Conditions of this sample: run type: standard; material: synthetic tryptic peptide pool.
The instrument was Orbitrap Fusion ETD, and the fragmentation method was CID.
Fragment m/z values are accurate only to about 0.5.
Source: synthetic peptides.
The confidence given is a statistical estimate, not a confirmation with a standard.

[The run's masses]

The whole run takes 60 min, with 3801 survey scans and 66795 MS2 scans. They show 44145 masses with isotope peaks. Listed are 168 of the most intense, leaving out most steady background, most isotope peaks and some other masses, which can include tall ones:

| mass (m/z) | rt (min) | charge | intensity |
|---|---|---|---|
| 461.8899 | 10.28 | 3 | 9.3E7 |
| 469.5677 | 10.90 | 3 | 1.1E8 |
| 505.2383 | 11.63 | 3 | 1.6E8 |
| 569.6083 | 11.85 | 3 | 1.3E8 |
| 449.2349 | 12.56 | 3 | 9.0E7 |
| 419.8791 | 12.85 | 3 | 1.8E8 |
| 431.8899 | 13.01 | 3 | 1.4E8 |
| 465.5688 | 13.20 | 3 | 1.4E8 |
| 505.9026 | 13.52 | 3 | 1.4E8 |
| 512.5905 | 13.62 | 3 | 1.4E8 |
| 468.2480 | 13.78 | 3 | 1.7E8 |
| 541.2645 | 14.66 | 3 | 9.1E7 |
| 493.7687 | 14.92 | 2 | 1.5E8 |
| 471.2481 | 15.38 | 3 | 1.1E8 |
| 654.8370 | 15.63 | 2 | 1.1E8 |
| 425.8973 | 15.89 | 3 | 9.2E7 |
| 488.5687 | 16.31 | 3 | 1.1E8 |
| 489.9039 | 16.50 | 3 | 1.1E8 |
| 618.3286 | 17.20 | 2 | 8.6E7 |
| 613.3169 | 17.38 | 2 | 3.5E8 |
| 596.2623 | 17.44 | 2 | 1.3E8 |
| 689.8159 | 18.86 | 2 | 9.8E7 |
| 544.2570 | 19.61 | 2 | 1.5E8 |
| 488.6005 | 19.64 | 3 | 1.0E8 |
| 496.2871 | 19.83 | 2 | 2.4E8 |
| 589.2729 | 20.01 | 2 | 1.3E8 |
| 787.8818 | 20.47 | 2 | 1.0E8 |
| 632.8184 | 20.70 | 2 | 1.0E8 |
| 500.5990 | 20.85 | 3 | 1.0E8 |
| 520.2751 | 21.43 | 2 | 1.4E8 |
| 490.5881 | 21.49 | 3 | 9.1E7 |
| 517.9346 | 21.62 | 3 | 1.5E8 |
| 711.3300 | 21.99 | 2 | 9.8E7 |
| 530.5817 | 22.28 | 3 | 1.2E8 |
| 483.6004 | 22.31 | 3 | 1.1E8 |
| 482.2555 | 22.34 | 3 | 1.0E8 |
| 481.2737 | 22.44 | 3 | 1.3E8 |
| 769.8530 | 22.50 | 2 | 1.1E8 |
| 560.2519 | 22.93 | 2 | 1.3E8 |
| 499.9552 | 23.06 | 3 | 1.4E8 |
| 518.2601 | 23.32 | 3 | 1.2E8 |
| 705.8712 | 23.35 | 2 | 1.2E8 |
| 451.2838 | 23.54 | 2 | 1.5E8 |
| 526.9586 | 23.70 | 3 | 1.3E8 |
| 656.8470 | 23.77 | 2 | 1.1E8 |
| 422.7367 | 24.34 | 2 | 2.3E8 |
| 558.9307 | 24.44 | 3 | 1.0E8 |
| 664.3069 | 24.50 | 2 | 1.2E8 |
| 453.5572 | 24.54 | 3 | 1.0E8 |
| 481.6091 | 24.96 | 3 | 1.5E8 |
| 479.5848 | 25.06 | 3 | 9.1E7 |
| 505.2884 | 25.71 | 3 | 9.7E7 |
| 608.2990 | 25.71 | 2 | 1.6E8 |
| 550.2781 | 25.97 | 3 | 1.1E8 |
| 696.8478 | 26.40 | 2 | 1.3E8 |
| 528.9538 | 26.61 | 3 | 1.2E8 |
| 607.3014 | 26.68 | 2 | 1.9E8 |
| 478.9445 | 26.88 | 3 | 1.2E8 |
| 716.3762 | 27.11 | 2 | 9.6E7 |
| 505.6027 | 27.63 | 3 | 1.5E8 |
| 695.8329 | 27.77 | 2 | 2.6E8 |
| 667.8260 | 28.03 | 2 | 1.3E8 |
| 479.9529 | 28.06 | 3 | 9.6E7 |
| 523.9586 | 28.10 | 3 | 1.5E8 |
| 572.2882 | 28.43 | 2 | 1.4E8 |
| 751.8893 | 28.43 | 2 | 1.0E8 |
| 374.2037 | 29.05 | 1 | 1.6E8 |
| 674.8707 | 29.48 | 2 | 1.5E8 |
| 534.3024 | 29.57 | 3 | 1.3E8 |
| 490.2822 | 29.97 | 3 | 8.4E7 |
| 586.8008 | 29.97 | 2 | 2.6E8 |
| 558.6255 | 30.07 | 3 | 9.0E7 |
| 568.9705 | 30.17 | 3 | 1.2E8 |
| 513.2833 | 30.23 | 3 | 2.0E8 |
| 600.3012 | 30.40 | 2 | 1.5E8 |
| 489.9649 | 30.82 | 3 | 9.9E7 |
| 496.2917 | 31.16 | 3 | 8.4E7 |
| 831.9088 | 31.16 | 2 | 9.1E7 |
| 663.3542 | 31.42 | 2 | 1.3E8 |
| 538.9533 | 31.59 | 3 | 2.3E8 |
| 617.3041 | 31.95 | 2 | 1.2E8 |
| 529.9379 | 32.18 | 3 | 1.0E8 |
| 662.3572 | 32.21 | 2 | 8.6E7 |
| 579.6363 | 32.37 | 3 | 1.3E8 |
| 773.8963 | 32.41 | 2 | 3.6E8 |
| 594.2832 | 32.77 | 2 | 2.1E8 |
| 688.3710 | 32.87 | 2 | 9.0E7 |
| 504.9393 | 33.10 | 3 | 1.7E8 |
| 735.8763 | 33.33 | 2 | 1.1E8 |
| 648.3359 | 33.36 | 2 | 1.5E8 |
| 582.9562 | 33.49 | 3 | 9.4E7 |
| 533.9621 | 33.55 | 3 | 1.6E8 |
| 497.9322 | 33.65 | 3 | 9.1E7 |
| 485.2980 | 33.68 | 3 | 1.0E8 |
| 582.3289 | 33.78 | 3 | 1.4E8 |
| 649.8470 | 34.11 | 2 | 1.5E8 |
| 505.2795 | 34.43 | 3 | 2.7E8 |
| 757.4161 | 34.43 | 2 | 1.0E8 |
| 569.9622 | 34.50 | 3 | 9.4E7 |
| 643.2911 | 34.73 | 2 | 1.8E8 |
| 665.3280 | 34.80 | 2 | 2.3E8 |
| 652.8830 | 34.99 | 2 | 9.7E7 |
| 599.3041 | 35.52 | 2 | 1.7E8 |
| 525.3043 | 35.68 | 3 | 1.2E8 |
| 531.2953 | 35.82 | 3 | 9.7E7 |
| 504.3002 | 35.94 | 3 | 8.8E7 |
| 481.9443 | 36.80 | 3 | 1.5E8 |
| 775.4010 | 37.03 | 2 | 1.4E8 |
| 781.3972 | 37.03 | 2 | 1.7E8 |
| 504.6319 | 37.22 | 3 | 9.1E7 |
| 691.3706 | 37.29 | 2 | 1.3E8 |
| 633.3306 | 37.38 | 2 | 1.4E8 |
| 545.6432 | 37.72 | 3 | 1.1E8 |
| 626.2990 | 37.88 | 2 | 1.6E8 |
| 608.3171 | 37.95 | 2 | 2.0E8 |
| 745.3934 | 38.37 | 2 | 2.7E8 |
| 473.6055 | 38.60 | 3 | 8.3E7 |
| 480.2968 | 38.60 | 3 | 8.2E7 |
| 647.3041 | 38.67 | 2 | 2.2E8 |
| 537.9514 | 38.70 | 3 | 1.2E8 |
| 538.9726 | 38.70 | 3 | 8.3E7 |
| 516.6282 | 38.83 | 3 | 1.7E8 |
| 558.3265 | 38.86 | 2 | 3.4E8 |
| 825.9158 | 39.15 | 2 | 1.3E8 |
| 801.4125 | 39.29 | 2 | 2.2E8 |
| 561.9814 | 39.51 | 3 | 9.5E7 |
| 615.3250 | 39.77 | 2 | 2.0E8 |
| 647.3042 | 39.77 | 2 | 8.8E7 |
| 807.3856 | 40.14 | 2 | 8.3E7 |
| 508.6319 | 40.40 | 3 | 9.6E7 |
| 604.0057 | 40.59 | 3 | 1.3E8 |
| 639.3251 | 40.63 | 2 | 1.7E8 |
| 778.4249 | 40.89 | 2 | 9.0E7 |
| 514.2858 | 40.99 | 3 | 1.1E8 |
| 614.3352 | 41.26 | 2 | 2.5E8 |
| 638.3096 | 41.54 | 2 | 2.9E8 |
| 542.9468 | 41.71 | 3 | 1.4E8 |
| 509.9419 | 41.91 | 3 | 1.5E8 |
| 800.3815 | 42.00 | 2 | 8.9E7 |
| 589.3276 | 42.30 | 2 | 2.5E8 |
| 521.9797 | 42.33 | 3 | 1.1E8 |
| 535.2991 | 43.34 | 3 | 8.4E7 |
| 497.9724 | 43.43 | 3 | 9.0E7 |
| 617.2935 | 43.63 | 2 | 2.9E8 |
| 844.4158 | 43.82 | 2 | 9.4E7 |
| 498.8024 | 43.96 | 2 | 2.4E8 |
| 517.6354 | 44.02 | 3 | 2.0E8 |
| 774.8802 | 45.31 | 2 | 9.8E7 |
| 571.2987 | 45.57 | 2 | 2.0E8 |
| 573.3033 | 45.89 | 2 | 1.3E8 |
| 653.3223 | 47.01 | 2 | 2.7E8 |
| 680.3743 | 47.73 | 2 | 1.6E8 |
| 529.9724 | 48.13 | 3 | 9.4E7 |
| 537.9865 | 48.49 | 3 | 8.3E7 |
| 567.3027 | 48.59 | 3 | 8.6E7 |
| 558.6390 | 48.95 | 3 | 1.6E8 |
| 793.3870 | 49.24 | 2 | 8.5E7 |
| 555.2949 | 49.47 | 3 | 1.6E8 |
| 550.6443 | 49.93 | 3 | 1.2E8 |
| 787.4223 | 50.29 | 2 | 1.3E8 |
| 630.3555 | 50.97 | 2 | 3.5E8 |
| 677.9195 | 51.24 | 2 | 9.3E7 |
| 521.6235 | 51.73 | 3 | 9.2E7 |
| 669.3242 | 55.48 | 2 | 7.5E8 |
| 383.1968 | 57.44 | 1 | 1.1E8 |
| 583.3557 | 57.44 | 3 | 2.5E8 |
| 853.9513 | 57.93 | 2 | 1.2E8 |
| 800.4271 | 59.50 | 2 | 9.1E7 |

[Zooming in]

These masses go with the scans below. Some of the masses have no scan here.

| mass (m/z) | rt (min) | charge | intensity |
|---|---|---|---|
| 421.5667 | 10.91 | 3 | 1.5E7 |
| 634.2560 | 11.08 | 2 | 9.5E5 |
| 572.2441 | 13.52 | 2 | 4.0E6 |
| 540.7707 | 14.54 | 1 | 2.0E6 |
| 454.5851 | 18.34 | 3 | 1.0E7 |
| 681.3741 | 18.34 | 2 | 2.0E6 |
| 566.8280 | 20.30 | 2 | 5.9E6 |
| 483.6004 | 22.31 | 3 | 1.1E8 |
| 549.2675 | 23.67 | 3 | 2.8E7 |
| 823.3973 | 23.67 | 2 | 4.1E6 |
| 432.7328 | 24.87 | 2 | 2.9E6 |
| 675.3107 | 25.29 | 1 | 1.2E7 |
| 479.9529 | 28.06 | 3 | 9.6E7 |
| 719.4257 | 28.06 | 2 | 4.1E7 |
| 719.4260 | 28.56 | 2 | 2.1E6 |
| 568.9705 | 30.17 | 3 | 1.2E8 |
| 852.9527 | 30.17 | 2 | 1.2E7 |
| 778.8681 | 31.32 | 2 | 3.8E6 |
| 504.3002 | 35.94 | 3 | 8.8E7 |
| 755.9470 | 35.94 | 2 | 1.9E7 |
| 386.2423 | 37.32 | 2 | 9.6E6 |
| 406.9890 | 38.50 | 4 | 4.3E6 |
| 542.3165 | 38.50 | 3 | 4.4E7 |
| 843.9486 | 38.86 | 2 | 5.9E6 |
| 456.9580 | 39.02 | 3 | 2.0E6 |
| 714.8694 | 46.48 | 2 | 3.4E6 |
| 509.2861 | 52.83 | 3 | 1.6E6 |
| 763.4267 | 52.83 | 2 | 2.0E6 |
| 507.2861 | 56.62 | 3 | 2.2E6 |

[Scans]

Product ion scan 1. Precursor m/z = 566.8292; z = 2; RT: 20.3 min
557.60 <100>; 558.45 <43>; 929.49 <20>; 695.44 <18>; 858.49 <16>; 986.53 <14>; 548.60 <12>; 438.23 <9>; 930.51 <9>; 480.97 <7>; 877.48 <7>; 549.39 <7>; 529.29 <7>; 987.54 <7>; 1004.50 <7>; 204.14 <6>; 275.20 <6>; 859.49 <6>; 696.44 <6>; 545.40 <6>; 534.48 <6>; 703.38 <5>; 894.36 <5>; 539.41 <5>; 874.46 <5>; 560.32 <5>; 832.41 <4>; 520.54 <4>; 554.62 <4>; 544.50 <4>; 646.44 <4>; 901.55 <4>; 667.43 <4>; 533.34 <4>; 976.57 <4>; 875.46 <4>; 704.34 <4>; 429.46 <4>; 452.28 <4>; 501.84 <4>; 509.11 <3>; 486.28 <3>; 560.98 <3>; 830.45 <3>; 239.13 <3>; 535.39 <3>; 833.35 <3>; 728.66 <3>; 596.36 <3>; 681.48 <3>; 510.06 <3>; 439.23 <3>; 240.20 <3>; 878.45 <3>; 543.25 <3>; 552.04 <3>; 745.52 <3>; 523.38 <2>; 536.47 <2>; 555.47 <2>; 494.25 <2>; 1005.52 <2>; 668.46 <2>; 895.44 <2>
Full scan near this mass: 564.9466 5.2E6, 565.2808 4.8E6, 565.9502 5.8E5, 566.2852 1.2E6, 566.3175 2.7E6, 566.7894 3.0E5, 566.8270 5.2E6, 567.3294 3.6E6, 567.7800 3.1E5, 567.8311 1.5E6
Peak identities: 557.60 p-H2O++ | 929.49 b9 | 695.44 b7 | 858.49 b8 | 986.53 b10 | 438.23 y4 | 930.51 b9 isotope | 877.48 y9 | 987.54 b10 isotope | 204.14 y2 | 275.20 y3 | 696.44 b7 isotope | 539.41 b5 | 901.55 a9 | 667.43 a7 | 976.57 y10 | 452.28 b4 | 830.45 a8 | 239.13 b2-NH3 | 596.36 b6 | 878.45 y9 isotope
Rank 1: RVPVSGVYAGK (almost certain)

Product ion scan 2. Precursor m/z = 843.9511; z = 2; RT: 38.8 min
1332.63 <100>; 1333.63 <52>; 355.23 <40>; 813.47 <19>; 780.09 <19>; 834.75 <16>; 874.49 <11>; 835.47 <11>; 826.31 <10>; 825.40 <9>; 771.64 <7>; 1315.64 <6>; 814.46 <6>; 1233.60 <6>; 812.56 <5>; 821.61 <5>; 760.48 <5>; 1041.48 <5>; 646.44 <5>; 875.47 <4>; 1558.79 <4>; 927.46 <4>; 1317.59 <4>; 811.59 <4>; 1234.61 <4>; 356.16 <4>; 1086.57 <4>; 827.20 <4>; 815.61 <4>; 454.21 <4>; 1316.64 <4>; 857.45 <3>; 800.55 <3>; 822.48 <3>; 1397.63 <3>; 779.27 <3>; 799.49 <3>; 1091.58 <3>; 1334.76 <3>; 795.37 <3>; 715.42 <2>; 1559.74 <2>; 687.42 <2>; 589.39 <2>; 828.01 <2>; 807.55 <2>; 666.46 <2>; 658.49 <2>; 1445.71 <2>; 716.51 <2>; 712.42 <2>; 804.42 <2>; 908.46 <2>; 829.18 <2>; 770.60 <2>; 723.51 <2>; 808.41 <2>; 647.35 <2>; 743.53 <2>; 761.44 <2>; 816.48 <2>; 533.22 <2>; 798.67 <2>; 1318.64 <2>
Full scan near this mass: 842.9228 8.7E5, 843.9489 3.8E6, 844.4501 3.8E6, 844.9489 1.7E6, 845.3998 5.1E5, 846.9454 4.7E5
Peak identities: no assignments
Rank 1: no confident match

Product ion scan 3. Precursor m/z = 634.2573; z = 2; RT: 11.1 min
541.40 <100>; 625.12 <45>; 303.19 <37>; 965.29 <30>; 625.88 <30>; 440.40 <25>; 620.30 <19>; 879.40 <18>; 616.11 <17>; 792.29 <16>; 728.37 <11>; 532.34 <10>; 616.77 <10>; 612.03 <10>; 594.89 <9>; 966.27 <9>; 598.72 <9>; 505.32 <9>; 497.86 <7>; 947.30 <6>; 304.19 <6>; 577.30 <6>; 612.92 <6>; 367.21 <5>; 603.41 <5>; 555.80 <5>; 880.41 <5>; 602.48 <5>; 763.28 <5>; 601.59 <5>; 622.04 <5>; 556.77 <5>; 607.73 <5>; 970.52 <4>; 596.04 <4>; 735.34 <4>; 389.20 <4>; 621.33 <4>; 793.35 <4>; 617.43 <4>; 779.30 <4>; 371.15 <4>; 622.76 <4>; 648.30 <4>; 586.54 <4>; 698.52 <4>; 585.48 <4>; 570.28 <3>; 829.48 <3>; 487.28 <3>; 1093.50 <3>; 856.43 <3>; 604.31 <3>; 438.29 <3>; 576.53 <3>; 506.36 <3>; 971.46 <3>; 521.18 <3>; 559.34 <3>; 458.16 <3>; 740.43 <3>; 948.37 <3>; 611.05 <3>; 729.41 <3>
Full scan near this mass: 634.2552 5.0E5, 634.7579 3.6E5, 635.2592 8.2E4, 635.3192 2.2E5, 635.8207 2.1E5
Peak identities: 541.40 y10++ | 625.12 p-H2O++ | 303.19 y2 | 965.29 b10 | 440.40 y8++ | 620.30 y5 | 879.40 y8 | 792.29 y7 | 532.34 y10-H2O++ | 966.27 b10 isotope | 598.72 y11++ | 505.32 y4 | 947.30 b10-H2O | 880.41 y8 isotope | 763.28 b8 | 735.34 y6 | 389.20 b4 | 621.33 y5 isotope | 793.35 y7 isotope | 371.15 b4-H2O | 648.30 b7 | 487.28 y4-H2O | 1093.50 b11 | 506.36 y4 isotope | 458.16 b5-H2O | 948.37 b10-H2O isotope
Rank 1: ADSDSGDDSDKR (almost certain)

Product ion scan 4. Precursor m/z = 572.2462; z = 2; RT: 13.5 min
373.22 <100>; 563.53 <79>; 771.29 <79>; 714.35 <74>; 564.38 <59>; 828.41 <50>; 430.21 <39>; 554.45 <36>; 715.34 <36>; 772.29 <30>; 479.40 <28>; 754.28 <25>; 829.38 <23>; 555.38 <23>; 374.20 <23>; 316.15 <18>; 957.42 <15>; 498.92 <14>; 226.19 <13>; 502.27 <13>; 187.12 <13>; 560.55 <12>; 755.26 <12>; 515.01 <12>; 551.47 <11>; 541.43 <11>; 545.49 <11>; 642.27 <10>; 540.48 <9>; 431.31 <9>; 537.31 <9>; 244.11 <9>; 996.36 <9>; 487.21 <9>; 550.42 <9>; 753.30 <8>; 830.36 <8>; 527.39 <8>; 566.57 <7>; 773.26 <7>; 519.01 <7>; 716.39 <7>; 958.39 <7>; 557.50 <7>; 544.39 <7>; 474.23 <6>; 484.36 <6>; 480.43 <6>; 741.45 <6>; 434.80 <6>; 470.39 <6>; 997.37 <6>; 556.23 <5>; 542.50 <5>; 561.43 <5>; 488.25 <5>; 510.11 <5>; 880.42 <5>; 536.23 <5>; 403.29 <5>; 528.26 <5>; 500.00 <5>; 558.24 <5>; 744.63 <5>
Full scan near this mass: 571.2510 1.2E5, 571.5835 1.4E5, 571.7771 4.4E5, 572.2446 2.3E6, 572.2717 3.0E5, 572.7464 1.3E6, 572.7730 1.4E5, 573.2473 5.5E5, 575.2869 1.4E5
Peak identities: 373.22 y3 | 563.53 p-H2O++ | 771.29 b7 | 714.35 y6 | 828.41 y7 | 430.21 b4 | 715.34 y6 isotope | 772.29 b7 isotope | 479.40 y8++ | 754.28 b7-NH3 | 829.38 y7 isotope | 374.20 y3 isotope | 316.15 b3 | 957.42 y8 | 498.92 b9++ | 502.27 y4 | 187.12 b2 | 755.26 b7-NH3 isotope | 515.01 y9++ | 642.27 b6 | 431.31 b4 isotope | 996.36 b9 | 753.30 b7-H2O | 958.39 y8 isotope | 484.36 y4-H2O | 997.37 b9 isotope | 510.11 b5-NH3
Rank 1: DAENPDEPKE (almost certain)

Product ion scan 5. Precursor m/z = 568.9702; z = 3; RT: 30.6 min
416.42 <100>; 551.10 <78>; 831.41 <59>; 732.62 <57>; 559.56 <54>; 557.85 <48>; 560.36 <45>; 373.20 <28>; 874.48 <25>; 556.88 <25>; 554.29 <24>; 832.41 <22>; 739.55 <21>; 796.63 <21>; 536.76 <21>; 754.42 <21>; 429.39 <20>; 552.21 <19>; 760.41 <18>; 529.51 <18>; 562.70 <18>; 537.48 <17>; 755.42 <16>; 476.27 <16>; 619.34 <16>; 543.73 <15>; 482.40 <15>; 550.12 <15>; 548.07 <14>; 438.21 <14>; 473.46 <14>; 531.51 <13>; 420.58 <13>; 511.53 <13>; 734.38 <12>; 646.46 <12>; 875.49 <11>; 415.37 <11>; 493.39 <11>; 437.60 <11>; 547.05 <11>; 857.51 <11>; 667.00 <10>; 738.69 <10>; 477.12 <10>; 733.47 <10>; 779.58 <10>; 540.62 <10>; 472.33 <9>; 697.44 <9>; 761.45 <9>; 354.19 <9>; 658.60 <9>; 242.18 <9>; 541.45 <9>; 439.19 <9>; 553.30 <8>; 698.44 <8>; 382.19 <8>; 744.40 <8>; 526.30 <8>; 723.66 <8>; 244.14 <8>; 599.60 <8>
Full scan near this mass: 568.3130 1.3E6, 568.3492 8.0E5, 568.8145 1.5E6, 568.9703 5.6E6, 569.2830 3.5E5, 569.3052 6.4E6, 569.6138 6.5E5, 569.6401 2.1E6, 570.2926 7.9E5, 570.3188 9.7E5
Peak identities: 416.42 y7++ | 831.41 y7 | 732.62 y12++ | 373.20 y3 | 874.48 b7 | 832.41 y7 isotope | 796.63 y13++ | 760.41 b6 | 619.34 y5 | 543.73 b9++ | 473.46 y8++ | 734.38 y6 | 646.46 b5 | 875.49 b7 isotope | 667.00 b11++ | 472.33 y4 | 761.45 b6 isotope | 242.18 b2
Rank 1: LQKYINNPDFVPEK (almost certain)

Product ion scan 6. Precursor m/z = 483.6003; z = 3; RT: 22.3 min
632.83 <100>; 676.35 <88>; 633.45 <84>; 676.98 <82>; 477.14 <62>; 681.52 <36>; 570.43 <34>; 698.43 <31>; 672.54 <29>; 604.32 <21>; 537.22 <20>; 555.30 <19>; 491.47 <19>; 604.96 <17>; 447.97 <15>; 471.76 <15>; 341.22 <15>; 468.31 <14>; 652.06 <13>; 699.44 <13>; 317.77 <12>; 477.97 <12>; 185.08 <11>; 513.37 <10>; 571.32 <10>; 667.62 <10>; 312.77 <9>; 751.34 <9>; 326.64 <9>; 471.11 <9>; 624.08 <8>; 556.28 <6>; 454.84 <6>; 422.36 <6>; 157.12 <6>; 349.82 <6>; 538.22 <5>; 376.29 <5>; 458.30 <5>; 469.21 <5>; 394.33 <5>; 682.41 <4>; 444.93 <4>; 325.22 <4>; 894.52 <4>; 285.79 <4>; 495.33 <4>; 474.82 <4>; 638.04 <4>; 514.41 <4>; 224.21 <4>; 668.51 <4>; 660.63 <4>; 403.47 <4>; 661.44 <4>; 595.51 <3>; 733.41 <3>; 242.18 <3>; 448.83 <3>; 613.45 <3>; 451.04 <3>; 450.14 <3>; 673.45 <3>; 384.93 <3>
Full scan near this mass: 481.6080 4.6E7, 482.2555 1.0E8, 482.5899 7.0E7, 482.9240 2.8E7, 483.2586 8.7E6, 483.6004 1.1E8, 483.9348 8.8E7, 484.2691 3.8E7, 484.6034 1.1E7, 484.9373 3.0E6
Peak identities: 632.83 y12++ | 676.35 y13++ | 570.43 y5 | 698.43 y6 | 604.32 y11++ | 537.22 b6-H2O | 555.30 b6 | 491.47 y9++ | 447.97 y8++ | 468.31 b5 | 652.06 b13++ | 699.44 y6 isotope | 317.77 b7-H2O++ | 185.08 b2 | 513.37 y4 | 571.32 y5 isotope | 667.62 y13-H2O++ | 751.34 b8 | 326.64 b7++ | 556.28 b6 isotope | 157.12 a2 | 349.82 y6++ | 538.22 b6-H2O isotope | 376.29 b8++ | 469.21 b5 isotope | 894.52 y8 | 285.79 y5++ | 495.33 y4-H2O | 514.41 y4 isotope | 224.21 b3-H2O | 733.41 b8-H2O
Rank 1: PSGPESPVQGPRIK (almost certain)

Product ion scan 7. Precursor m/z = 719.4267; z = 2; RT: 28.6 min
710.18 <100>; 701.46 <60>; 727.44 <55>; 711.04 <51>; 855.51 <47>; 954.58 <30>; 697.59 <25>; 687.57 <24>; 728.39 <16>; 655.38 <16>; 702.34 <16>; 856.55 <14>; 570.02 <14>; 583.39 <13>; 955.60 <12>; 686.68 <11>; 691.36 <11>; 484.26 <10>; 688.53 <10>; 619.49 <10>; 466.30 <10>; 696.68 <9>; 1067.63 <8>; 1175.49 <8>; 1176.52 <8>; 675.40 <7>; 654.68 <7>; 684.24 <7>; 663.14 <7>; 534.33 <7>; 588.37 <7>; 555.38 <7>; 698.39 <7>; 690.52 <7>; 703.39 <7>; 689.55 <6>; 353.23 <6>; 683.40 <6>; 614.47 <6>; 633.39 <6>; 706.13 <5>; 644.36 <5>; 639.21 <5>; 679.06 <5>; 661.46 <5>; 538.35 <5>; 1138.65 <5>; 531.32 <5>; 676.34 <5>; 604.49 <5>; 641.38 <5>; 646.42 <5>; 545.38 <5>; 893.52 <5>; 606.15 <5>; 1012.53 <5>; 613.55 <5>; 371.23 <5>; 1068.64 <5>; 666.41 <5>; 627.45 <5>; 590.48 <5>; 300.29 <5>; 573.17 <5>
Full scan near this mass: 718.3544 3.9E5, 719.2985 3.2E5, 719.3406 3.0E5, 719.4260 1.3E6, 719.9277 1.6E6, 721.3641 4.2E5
Peak identities: 710.18 p-H2O++ | 727.44 y7 | 855.51 y8 | 954.58 y9 | 728.39 y7 isotope | 655.38 y13++ | 856.55 y8 isotope | 570.02 y11++ | 583.39 b6 | 955.60 y9 isotope | 484.26 b5 | 619.49 y12++ | 466.30 b5-H2O | 1067.63 y10 | 534.33 y10++ | 555.38 a6 | 353.23 b4-H2O | 531.32 y5 | 371.23 b4 | 1068.64 y10 isotope | 300.29 b3
Rank 1: EAVALVKPVTSAPR (almost certain)

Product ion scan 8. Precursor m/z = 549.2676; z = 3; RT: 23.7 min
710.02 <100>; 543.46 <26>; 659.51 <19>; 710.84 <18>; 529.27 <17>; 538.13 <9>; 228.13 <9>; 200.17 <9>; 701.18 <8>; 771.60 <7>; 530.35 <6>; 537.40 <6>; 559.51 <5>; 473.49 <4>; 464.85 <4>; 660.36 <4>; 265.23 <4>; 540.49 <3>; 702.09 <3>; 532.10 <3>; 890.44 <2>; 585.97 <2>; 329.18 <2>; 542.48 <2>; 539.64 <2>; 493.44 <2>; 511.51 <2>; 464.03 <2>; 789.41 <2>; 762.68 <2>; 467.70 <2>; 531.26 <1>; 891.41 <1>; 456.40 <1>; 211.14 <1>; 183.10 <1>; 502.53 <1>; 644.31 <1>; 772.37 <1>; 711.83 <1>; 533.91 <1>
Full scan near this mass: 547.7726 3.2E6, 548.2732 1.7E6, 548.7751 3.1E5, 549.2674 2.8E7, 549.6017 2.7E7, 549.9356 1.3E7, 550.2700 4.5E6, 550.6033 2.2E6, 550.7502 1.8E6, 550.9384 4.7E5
Peak identities: 710.02 y12++ | 543.46 p-H2O+++ | 659.51 y11++ | 529.27 y4 | 228.13 b2 | 200.17 a2 | 701.18 y6 | 530.35 y4 isotope | 559.51 b10++ | 473.49 b8++ | 265.23 y4++ | 702.09 y6 isotope | 585.97 y10++ | 329.18 b3
Rank 1: NLTFRANQGDPC[+57.0215]PR (highly likely)

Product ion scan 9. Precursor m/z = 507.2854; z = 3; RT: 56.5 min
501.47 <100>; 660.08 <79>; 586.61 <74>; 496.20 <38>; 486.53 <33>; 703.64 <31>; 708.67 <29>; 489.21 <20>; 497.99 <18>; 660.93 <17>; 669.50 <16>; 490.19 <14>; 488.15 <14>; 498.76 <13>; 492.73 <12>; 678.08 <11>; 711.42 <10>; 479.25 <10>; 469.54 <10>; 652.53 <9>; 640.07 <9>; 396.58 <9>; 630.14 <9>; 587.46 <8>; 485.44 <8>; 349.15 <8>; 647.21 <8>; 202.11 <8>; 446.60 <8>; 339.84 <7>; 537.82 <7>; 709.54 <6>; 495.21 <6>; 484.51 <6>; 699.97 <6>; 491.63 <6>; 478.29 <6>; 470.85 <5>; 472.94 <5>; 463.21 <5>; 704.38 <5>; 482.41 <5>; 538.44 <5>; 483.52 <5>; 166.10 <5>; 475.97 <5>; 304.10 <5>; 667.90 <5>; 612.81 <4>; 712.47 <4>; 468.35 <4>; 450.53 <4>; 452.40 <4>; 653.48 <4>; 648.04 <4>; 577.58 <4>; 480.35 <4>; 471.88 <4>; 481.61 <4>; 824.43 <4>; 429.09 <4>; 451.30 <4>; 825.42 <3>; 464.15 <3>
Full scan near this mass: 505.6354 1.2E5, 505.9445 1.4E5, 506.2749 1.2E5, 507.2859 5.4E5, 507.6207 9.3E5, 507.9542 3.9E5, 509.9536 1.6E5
Peak identities: 501.47 p-H2O+++ | 660.08 y10++ | 586.61 y9++ | 486.53 b8++ | 703.64 y11++ | 678.08 b11++ | 711.42 y5 | 469.54 y7++ or y11+++ | 349.15 b3 | 202.11 b2 | 537.82 y8++ | 166.10 y1 | 712.47 y5 isotope | 824.43 y6
Rank 1: NSFPHLLYRLLF (almost certain)

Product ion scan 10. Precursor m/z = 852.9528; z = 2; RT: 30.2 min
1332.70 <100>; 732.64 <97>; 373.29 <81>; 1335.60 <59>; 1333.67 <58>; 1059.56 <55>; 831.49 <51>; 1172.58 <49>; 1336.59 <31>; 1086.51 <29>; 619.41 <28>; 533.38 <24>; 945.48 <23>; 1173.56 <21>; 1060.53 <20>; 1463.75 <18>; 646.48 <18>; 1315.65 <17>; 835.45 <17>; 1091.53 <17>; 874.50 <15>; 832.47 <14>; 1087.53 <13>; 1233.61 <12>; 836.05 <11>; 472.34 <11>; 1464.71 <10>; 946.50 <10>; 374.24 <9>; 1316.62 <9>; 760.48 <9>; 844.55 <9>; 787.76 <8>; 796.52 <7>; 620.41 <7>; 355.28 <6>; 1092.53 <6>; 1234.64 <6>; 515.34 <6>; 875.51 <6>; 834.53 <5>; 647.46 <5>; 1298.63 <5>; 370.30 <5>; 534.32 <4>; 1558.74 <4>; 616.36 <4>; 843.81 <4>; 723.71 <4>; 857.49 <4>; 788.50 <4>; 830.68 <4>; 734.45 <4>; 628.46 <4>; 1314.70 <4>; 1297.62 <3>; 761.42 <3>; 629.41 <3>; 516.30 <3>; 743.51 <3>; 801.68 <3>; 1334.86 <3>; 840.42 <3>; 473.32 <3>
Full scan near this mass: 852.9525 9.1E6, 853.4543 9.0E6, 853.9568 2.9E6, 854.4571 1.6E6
The same neutral mass as scan 5, in a different charge state and at about the same time. Shared peaks include that scan's b7, y3, y4, y5, y6, y7, y12++ and y13++.
Peak identities: 1332.70 b11 | 732.64 y12++ | 373.29 y3 | 1335.60 y11 | 1333.67 b11 isotope | 1059.56 y9 | 831.49 y7 | 1172.58 y10 | 1336.59 y11 isotope | 1086.51 b9 | 619.41 y5 | 533.38 b4 | 945.48 y8 | 1173.56 y10 isotope | 1060.53 y9 isotope | 1463.75 y12 | 646.48 b5 | 1315.65 b11-NH3 | 874.50 b7 | 832.47 y7 isotope | 1087.53 b9 isotope | 1233.61 b10 | 472.34 y4 | 1464.71 y12 isotope | 946.50 y8 isotope | 374.24 y3 isotope | 1316.62 b11-NH3 isotope | 760.48 b6 | 796.52 y13++ | 620.41 y5 isotope | 355.28 y3-H2O | 1234.64 b10 isotope | 515.34 b4-H2O | 875.51 b7 isotope | 647.46 b5 isotope | 370.30 b3 | 534.32 b4 isotope | 1558.74 b13 | 857.49 b7-NH3 | 734.45 y6 | 628.46 b5-H2O | 1314.70 b11-H2O | 761.42 b6 isotope | 743.51 b6-NH3
Rank 1: LQKYINNPDFVPEK (almost certain)

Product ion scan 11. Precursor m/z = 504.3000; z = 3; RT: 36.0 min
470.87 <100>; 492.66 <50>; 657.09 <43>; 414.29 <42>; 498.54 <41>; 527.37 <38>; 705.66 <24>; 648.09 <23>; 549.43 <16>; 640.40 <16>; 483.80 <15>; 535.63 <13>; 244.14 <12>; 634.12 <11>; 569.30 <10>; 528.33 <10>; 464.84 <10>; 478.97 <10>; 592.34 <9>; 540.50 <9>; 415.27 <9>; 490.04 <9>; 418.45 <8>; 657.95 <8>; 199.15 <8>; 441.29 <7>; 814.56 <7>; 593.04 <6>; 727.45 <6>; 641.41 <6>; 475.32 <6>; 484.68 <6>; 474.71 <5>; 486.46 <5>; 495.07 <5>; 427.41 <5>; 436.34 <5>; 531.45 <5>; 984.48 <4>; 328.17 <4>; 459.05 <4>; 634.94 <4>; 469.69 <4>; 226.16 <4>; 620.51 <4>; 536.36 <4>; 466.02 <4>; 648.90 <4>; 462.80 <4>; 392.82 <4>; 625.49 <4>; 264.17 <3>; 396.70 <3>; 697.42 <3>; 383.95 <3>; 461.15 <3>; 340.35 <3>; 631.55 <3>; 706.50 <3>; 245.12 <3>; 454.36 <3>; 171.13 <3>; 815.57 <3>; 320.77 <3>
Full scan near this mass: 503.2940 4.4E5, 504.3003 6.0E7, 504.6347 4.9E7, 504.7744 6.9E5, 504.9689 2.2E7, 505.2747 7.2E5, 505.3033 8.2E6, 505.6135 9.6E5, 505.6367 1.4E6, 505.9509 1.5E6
Peak identities: 470.87 y13+++ | 492.66 b9++ | 657.09 y12++ | 414.29 y4 | 498.54 p-H2O+++ | 527.37 y5 | 705.66 y13++ | 648.09 y12-H2O++ | 549.43 b10++ | 640.40 y6 | 483.80 b9-H2O++ | 535.63 y10++ | 244.14 y2 | 634.12 b12++ | 569.30 b5 | 528.33 y5 isotope | 592.34 y11++ | 540.50 b10-H2O++ | 415.27 y4 isotope | 199.15 b2 | 441.29 b4 | 814.56 y8 | 727.45 y7 | 641.41 y6 isotope | 436.34 b8++ | 984.48 b9 | 328.17 b3 | 226.16 y2-H2O | 392.82 b7++ | 264.17 y5++ | 697.42 b6 | 171.13 a2 | 815.57 y8 isotope | 320.77 y6++
Rank 1: TPELKQSSLLGLPK (almost certain)

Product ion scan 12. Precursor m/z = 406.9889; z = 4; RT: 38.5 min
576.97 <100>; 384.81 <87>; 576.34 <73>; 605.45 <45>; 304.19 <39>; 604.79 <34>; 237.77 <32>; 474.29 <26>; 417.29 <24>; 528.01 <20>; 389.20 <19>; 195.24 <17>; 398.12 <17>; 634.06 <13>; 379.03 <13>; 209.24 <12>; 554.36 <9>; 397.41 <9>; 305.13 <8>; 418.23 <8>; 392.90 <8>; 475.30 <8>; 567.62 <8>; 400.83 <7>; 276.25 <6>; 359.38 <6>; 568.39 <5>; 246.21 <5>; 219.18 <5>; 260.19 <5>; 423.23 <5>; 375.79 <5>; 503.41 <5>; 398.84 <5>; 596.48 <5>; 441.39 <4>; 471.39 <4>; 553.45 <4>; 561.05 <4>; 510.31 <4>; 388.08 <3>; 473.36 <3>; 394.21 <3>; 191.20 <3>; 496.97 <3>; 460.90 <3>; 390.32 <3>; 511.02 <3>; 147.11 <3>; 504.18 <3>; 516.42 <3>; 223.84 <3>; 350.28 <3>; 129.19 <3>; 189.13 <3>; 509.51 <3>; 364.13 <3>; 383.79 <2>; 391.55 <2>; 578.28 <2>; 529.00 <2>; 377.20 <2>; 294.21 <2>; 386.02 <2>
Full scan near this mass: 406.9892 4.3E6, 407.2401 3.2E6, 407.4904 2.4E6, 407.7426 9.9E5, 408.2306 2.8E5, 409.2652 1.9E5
Peak identities: 384.81 y10+++ | 576.34 y10++ | 304.19 b2 | 604.79 y11++ | 237.77 b4++ | 474.29 b4 | 417.29 b3 | 528.01 y9++ | 389.20 a3 | 634.06 b11++ | 209.24 b3++ | 554.36 b5-NH3 | 418.23 b3 isotope | 475.30 b4 isotope | 359.38 y3 | 246.21 y2 | 473.36 y4 | 147.11 y1
Rank 1: RFLGPLHPSFNLVK (almost certain)

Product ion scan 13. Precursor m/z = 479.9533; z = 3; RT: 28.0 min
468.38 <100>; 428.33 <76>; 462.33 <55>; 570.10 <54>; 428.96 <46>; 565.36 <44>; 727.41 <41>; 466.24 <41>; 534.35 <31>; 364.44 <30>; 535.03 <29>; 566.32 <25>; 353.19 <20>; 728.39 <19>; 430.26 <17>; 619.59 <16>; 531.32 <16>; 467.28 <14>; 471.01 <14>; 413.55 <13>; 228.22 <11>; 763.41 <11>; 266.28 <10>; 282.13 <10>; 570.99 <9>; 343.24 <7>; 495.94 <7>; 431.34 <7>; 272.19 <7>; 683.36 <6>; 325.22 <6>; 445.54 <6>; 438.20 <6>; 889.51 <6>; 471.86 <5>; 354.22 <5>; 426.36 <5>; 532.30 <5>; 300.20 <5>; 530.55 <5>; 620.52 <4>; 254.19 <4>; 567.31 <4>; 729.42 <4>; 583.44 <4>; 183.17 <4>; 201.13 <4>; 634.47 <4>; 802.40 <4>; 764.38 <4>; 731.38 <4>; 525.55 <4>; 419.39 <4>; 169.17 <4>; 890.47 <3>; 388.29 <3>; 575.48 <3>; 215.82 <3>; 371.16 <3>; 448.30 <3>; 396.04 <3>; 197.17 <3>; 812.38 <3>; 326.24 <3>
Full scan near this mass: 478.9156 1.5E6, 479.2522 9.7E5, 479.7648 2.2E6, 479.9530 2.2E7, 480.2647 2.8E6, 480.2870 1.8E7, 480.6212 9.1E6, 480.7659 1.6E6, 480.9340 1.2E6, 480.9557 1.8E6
Same neutral mass as scan 7, at another charge. Recurring here: that scan's b3, b4, b6, y5, y7, y10++, y11++ and y12++.
Peak identities: 428.33 y8++ | 570.10 y11++ | 565.36 b6-H2O | 727.41 y7 | 466.24 b5-H2O | 534.35 y10++ | 364.44 y7++ | 353.19 b4-H2O | 728.39 y7 isotope | 430.26 y4 | 619.59 y12++ | 531.32 y5 | 467.28 b5-H2O isotope | 413.55 y12+++ | 266.28 y5++ | 282.13 b3-H2O | 343.24 y3 | 325.22 y3-H2O | 354.22 b4-H2O isotope | 532.30 y5 isotope | 300.20 b3 | 254.19 y2-H2O | 583.44 b6 | 183.17 b2-H2O | 201.13 b2 | 371.16 b4
Rank 1: EAVALVKPVTSAPR (almost certain)

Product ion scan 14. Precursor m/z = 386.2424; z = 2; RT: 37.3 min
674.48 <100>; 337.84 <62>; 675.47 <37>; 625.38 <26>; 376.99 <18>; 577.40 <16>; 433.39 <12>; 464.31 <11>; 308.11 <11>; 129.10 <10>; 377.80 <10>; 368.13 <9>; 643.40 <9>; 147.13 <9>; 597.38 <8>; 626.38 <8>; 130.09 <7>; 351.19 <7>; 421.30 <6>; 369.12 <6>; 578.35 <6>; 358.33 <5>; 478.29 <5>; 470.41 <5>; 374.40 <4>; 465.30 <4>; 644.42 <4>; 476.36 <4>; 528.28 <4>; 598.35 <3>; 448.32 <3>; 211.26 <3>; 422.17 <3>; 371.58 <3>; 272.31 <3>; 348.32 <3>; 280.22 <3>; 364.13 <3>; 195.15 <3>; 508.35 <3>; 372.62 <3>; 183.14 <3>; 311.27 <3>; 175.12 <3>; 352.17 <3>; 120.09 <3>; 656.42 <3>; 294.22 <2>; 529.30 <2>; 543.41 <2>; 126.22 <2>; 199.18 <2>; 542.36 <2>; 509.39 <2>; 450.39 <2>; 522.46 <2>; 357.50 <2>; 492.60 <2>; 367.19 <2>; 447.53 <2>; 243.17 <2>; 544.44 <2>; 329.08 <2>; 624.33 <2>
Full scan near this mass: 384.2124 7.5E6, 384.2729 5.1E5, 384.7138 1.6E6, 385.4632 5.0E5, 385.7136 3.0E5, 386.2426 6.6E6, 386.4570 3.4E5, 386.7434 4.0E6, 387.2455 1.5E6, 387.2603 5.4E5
Peak identities: 674.48 y6 | 337.84 y6++ | 675.47 y6 isotope | 625.38 b6 | 577.40 y5 | 464.31 y4 | 308.11 b3 | 129.10 y1-H2O | 147.13 y1 | 626.38 b6 isotope | 351.19 y3 | 421.30 b4 | 578.35 y5 isotope | 478.29 b5 | 465.30 y4 isotope | 280.22 a3 | 195.15 b2 | 120.09 imm F | 294.22 y2
Rank 1: PPLLGFK (almost certain)

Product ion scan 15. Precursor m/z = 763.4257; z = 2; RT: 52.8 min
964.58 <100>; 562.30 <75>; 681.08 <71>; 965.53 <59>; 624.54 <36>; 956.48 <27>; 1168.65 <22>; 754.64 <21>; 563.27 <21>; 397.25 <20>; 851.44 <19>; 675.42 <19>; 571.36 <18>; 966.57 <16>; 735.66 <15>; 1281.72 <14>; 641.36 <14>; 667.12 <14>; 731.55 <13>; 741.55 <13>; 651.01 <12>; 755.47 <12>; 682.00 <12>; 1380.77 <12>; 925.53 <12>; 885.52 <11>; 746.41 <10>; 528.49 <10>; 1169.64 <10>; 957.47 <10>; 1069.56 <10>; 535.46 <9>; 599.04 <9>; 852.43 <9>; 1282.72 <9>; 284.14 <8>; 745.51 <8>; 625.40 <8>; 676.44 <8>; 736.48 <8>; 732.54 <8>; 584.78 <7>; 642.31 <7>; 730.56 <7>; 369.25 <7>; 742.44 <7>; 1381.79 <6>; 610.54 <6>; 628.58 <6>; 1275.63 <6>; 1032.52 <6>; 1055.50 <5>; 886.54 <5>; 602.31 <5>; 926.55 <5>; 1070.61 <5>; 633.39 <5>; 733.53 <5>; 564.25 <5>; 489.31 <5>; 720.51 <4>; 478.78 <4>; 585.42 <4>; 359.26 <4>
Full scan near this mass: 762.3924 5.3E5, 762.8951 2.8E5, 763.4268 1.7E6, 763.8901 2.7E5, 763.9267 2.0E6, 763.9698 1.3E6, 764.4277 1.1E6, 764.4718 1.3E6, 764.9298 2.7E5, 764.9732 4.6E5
Peak identities: 964.58 b8 | 562.30 y5 | 681.08 b12++ | 965.53 b8 isotope | 624.54 b11++ | 754.64 p-H2O++ | 563.27 y5 isotope | 851.44 b7 | 675.42 y6 | 641.36 b5 | 885.52 y8 | 852.43 b7 isotope | 676.44 y6 isotope | 642.31 b5 isotope | 1275.63 y11 | 1032.52 y9 | 886.54 y8 isotope | 720.51 b6-H2O
Rank 1: HLKDFPILPGEIF (almost certain)

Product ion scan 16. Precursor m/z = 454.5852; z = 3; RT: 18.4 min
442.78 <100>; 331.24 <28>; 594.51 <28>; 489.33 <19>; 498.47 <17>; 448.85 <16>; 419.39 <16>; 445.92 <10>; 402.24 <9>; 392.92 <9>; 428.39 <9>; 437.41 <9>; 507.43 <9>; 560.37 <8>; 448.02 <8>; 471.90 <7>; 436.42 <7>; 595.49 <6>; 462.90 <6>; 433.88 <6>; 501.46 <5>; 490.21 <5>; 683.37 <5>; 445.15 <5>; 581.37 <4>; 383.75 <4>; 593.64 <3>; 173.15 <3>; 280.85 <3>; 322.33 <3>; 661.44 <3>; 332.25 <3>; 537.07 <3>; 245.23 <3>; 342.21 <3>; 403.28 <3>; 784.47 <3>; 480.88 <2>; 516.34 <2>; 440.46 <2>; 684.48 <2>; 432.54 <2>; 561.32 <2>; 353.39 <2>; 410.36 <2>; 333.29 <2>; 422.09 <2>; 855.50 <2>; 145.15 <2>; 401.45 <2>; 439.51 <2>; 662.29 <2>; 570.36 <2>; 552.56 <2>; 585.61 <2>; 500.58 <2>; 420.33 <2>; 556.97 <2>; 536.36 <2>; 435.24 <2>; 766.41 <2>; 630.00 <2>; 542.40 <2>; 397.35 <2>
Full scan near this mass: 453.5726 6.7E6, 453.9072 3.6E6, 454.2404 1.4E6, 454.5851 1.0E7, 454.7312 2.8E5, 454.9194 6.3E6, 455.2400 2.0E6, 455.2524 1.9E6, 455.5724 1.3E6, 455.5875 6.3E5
Peak identities: 331.24 y3 or y7++ | 594.51 b12++ | 489.33 y5 | 448.85 p-H2O+++ | 402.24 y4 | 392.92 b7-H2O++ | 428.39 b8-H2O++ | 437.41 b8++ | 507.43 b10-H2O++ | 560.37 y6 | 490.21 y5 isotope | 683.37 b6-H2O | 280.85 y6++ | 661.44 y7 | 403.28 y4 isotope | 784.47 b7-H2O | 480.88 b9++ | 516.34 b10++ | 684.48 b6-H2O isotope | 561.32 y6 isotope
Rank 1: EQKTTLTASAGVR (almost certain)

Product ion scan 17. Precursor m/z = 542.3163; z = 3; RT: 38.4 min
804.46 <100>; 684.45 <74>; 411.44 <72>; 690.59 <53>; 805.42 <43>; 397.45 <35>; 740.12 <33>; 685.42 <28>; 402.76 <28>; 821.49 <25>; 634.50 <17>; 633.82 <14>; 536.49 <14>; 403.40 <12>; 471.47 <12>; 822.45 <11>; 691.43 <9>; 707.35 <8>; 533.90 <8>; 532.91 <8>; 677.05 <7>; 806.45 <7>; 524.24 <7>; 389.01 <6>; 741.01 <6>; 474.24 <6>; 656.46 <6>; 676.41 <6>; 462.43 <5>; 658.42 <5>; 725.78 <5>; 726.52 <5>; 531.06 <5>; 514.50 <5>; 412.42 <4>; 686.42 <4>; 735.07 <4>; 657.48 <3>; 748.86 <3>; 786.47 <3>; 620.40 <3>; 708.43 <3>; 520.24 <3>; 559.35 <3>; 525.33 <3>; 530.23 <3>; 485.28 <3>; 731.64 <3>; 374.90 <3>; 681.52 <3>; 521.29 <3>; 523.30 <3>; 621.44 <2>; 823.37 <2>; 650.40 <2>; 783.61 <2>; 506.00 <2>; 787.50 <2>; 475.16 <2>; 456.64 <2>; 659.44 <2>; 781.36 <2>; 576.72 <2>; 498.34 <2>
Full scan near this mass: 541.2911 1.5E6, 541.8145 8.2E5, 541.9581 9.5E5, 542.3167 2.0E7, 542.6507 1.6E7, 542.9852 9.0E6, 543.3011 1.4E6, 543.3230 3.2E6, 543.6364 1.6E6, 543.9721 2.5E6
Peak identities: 804.46 y7 | 684.45 b6 | 411.44 b7++ | 690.59 b12++ | 805.42 y7 isotope | 740.12 b13++ | 685.42 b6 isotope | 821.49 b7 | 633.82 b11++ | 536.49 p-H2O+++ | 471.47 y8++ | 822.45 b7 isotope | 707.35 y6 | 474.24 b4 | 620.40 y5 | 708.43 y6 isotope | 475.16 b4 isotope
Rank 1: RFLGPLHPSFNLVK (almost certain)

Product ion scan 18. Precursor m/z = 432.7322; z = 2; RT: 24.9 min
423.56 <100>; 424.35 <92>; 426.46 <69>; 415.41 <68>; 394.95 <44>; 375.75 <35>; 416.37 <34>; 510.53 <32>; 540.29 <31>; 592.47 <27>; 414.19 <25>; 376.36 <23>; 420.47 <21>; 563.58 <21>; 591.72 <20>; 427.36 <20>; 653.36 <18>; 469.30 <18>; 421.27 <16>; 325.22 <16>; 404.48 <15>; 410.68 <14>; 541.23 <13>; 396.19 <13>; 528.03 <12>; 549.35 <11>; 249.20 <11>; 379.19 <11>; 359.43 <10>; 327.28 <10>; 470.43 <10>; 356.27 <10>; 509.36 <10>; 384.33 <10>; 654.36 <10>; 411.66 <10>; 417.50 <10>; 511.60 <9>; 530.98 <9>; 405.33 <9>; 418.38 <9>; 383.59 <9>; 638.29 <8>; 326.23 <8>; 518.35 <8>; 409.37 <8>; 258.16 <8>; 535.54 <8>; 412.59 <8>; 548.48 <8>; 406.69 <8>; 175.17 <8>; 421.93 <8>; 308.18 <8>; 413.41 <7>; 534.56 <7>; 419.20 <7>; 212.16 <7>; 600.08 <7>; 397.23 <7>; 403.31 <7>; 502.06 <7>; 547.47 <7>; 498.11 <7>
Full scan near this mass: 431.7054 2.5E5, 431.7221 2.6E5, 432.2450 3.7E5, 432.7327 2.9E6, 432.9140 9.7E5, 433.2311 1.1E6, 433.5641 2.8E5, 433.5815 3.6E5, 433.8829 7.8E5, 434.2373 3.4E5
Peak identities: 423.56 p-H2O++ | 375.75 y7++ | 540.29 y5 | 653.36 y6 | 469.30 y4 | 325.22 b3 | 541.23 y5 isotope | 379.19 b4-NH3 | 327.28 y6++ | 356.27 y3 | 509.36 b5 | 654.36 y6 isotope | 308.18 b3-NH3 | 212.16 b2
Rank 1: NPIALHAE (almost certain)

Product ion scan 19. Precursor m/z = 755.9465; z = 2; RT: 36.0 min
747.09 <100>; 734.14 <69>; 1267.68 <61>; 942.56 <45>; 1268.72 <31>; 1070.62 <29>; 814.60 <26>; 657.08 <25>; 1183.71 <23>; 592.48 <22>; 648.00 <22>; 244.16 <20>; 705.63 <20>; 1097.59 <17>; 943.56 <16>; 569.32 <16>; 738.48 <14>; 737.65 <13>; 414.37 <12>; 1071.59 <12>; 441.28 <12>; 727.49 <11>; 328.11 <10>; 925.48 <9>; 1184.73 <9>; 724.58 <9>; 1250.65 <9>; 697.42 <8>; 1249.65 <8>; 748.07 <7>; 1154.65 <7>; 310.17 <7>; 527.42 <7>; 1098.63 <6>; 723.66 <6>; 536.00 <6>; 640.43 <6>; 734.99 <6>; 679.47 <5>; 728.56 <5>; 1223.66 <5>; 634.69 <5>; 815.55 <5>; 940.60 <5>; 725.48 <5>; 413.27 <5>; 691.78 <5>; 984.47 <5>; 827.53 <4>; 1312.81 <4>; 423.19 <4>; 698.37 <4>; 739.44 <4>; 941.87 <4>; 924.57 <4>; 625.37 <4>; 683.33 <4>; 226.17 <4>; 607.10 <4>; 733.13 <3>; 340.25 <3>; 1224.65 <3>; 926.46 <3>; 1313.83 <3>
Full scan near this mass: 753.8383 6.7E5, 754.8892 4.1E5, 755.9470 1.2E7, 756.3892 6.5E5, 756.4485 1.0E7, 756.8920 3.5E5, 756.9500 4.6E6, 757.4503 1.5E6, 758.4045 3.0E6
The same neutral mass as scan 11, in a different charge state and at about the same time. Shared peaks include scan 11's y5, y6, y7, y8, y10++, y11++, y12++ and y13++.
Peak identities: 747.09 p-H2O++ | 1267.68 b12 | 942.56 y9 | 1268.72 b12 isotope | 1070.62 y10 | 814.60 y8 | 657.08 y12++ | 1183.71 y11 | 592.48 y11++ | 648.00 y12-H2O++ | 244.16 y2 | 705.63 y13++ | 1097.59 b10 | 943.56 y9 isotope | 569.32 b5 | 414.37 y4 | 1071.59 y10 isotope | 441.28 b4 | 727.49 y7 | 328.11 b3 | 925.48 y9-NH3 | 1184.73 y11 isotope | 1250.65 b12-NH3 | 697.42 b6 | 1249.65 b12-H2O | 1154.65 b11 | 310.17 b3-H2O | 527.42 y5 | 1098.63 b10 isotope | 536.00 y10++ | 640.43 y6 | 679.47 b6-H2O | 728.56 y7 isotope | 815.55 y8 isotope | 413.27 a4 | 984.47 b9 | 1312.81 y12 | 423.19 b4-H2O | 698.37 b6 isotope | 924.57 y9-H2O | 226.17 y2-H2O | 340.25 y3-NH3 | 926.46 y9-NH3 isotope | 1313.83 y12 isotope
Rank 1: TPELKQSSLLGLPK (almost certain)

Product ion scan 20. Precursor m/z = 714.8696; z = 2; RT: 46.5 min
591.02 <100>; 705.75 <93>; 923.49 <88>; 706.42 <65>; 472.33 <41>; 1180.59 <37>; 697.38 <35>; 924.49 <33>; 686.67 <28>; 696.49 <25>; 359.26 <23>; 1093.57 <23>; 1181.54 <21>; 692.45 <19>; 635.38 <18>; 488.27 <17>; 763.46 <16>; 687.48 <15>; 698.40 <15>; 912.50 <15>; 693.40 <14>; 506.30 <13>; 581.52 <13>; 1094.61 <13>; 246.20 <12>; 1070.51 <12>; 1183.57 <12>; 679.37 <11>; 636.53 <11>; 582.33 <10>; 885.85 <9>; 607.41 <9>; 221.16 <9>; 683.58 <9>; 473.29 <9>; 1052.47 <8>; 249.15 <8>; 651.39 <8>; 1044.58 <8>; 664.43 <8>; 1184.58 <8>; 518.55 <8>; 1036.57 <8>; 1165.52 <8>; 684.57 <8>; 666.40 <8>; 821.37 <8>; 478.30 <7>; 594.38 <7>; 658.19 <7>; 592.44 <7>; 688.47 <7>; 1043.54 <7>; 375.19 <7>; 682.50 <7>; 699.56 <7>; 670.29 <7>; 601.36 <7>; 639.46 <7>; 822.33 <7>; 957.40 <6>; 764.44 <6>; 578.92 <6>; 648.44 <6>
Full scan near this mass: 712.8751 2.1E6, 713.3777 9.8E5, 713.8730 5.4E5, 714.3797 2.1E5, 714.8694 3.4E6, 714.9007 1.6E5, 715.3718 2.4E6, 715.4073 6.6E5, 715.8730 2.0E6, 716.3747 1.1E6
Peak identities: 591.02 y10++ | 705.75 p-H2O++ | 923.49 y7 | 472.33 y4 | 1180.59 y10 | 924.49 y7 isotope | 359.26 y3 | 1093.57 y9 | 1181.54 y10 isotope | 635.38 y5 | 488.27 b5-H2O | 763.46 y6 | 506.30 b5 | 1094.61 y9 isotope | 246.20 y2 | 1070.51 b9 | 1183.57 b10 | 221.16 a2 | 473.29 y4 isotope | 1052.47 b9-H2O | 249.15 b2 | 664.43 y11++ | 1184.58 b10 isotope | 1036.57 y8 | 1165.52 b10-H2O | 666.40 b6 | 478.30 a5 | 375.19 b4-H2O | 957.40 b8 | 764.44 y6 isotope
Rank 1: TFSGIC[+57.0215]QYLLAR (almost certain)

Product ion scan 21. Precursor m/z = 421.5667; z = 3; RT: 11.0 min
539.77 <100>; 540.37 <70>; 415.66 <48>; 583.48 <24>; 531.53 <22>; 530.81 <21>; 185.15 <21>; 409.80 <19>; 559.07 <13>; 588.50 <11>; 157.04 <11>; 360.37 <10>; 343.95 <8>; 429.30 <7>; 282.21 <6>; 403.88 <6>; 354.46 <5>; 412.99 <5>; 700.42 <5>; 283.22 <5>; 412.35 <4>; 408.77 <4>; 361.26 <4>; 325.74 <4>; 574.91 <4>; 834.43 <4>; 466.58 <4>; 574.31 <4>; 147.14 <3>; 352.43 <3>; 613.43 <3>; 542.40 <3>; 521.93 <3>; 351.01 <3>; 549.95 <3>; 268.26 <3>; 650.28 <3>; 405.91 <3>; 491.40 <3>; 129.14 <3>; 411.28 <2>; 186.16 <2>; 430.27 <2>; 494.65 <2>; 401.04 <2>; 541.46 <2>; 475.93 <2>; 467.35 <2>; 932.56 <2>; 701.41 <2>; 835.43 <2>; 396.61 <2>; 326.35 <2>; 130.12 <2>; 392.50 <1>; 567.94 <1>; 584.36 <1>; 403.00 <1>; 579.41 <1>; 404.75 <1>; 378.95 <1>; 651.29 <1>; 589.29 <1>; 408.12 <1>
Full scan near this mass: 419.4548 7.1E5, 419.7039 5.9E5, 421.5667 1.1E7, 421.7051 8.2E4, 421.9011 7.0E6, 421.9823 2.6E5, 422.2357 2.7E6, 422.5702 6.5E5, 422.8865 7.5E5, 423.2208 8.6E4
Peak identities: 539.77 y11++ | 415.66 p-H2O+++ | 583.48 y12++ | 530.81 y11-H2O++ | 185.15 b2 | 559.07 b12++ | 157.04 a2 | 360.37 y11+++ | 429.30 y4 | 700.42 y7 | 412.35 y4-NH3 | 325.74 b7++ | 834.43 b9 | 147.14 y1 | 613.43 y6 | 542.40 y5 | 351.01 y7++ | 650.28 b7 | 491.40 y10++ | 430.27 y4 isotope | 701.41 y7 isotope | 835.43 b9 isotope | 651.29 b7 isotope
Rank 1: PSPGSHSALPGKK (almost certain)

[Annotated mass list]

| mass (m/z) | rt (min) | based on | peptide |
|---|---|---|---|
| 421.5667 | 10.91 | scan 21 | PSPGSHSALPGKK |
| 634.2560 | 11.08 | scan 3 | ADSDSGDDSDKR |
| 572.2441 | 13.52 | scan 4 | DAENPDEPKE |
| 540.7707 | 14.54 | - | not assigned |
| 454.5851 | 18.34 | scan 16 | EQKTTLTASAGVR |
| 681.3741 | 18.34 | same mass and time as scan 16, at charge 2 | EQKTTLTASAGVR |
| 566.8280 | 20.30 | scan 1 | RVPVSGVYAGK |
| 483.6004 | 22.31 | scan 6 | PSGPESPVQGPRIK |
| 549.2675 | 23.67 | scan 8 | NLTFRANQGDPC[+57.0215]PR |
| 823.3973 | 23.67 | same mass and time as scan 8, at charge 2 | NLTFRANQGDPC[+57.0215]PR |
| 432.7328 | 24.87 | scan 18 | NPIALHAE |
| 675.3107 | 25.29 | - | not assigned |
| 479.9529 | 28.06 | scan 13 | EAVALVKPVTSAPR |
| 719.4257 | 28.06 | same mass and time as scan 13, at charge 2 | EAVALVKPVTSAPR |
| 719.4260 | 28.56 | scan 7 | EAVALVKPVTSAPR |
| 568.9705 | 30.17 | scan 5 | LQKYINNPDFVPEK |
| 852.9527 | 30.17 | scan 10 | LQKYINNPDFVPEK |
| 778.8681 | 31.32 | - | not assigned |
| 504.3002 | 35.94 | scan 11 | TPELKQSSLLGLPK |
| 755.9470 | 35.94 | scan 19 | TPELKQSSLLGLPK |
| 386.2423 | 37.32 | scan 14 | PPLLGFK |
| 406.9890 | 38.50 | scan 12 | RFLGPLHPSFNLVK |
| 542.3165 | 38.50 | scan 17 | RFLGPLHPSFNLVK |
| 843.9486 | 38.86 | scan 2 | not assigned |
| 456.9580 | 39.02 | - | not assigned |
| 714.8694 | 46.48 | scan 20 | TFSGIC[+57.0215]QYLLAR |
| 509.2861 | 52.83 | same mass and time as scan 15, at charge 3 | HLKDFPILPGEIF |
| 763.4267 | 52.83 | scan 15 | HLKDFPILPGEIF |
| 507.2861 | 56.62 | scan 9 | NSFPHLLYRLLF |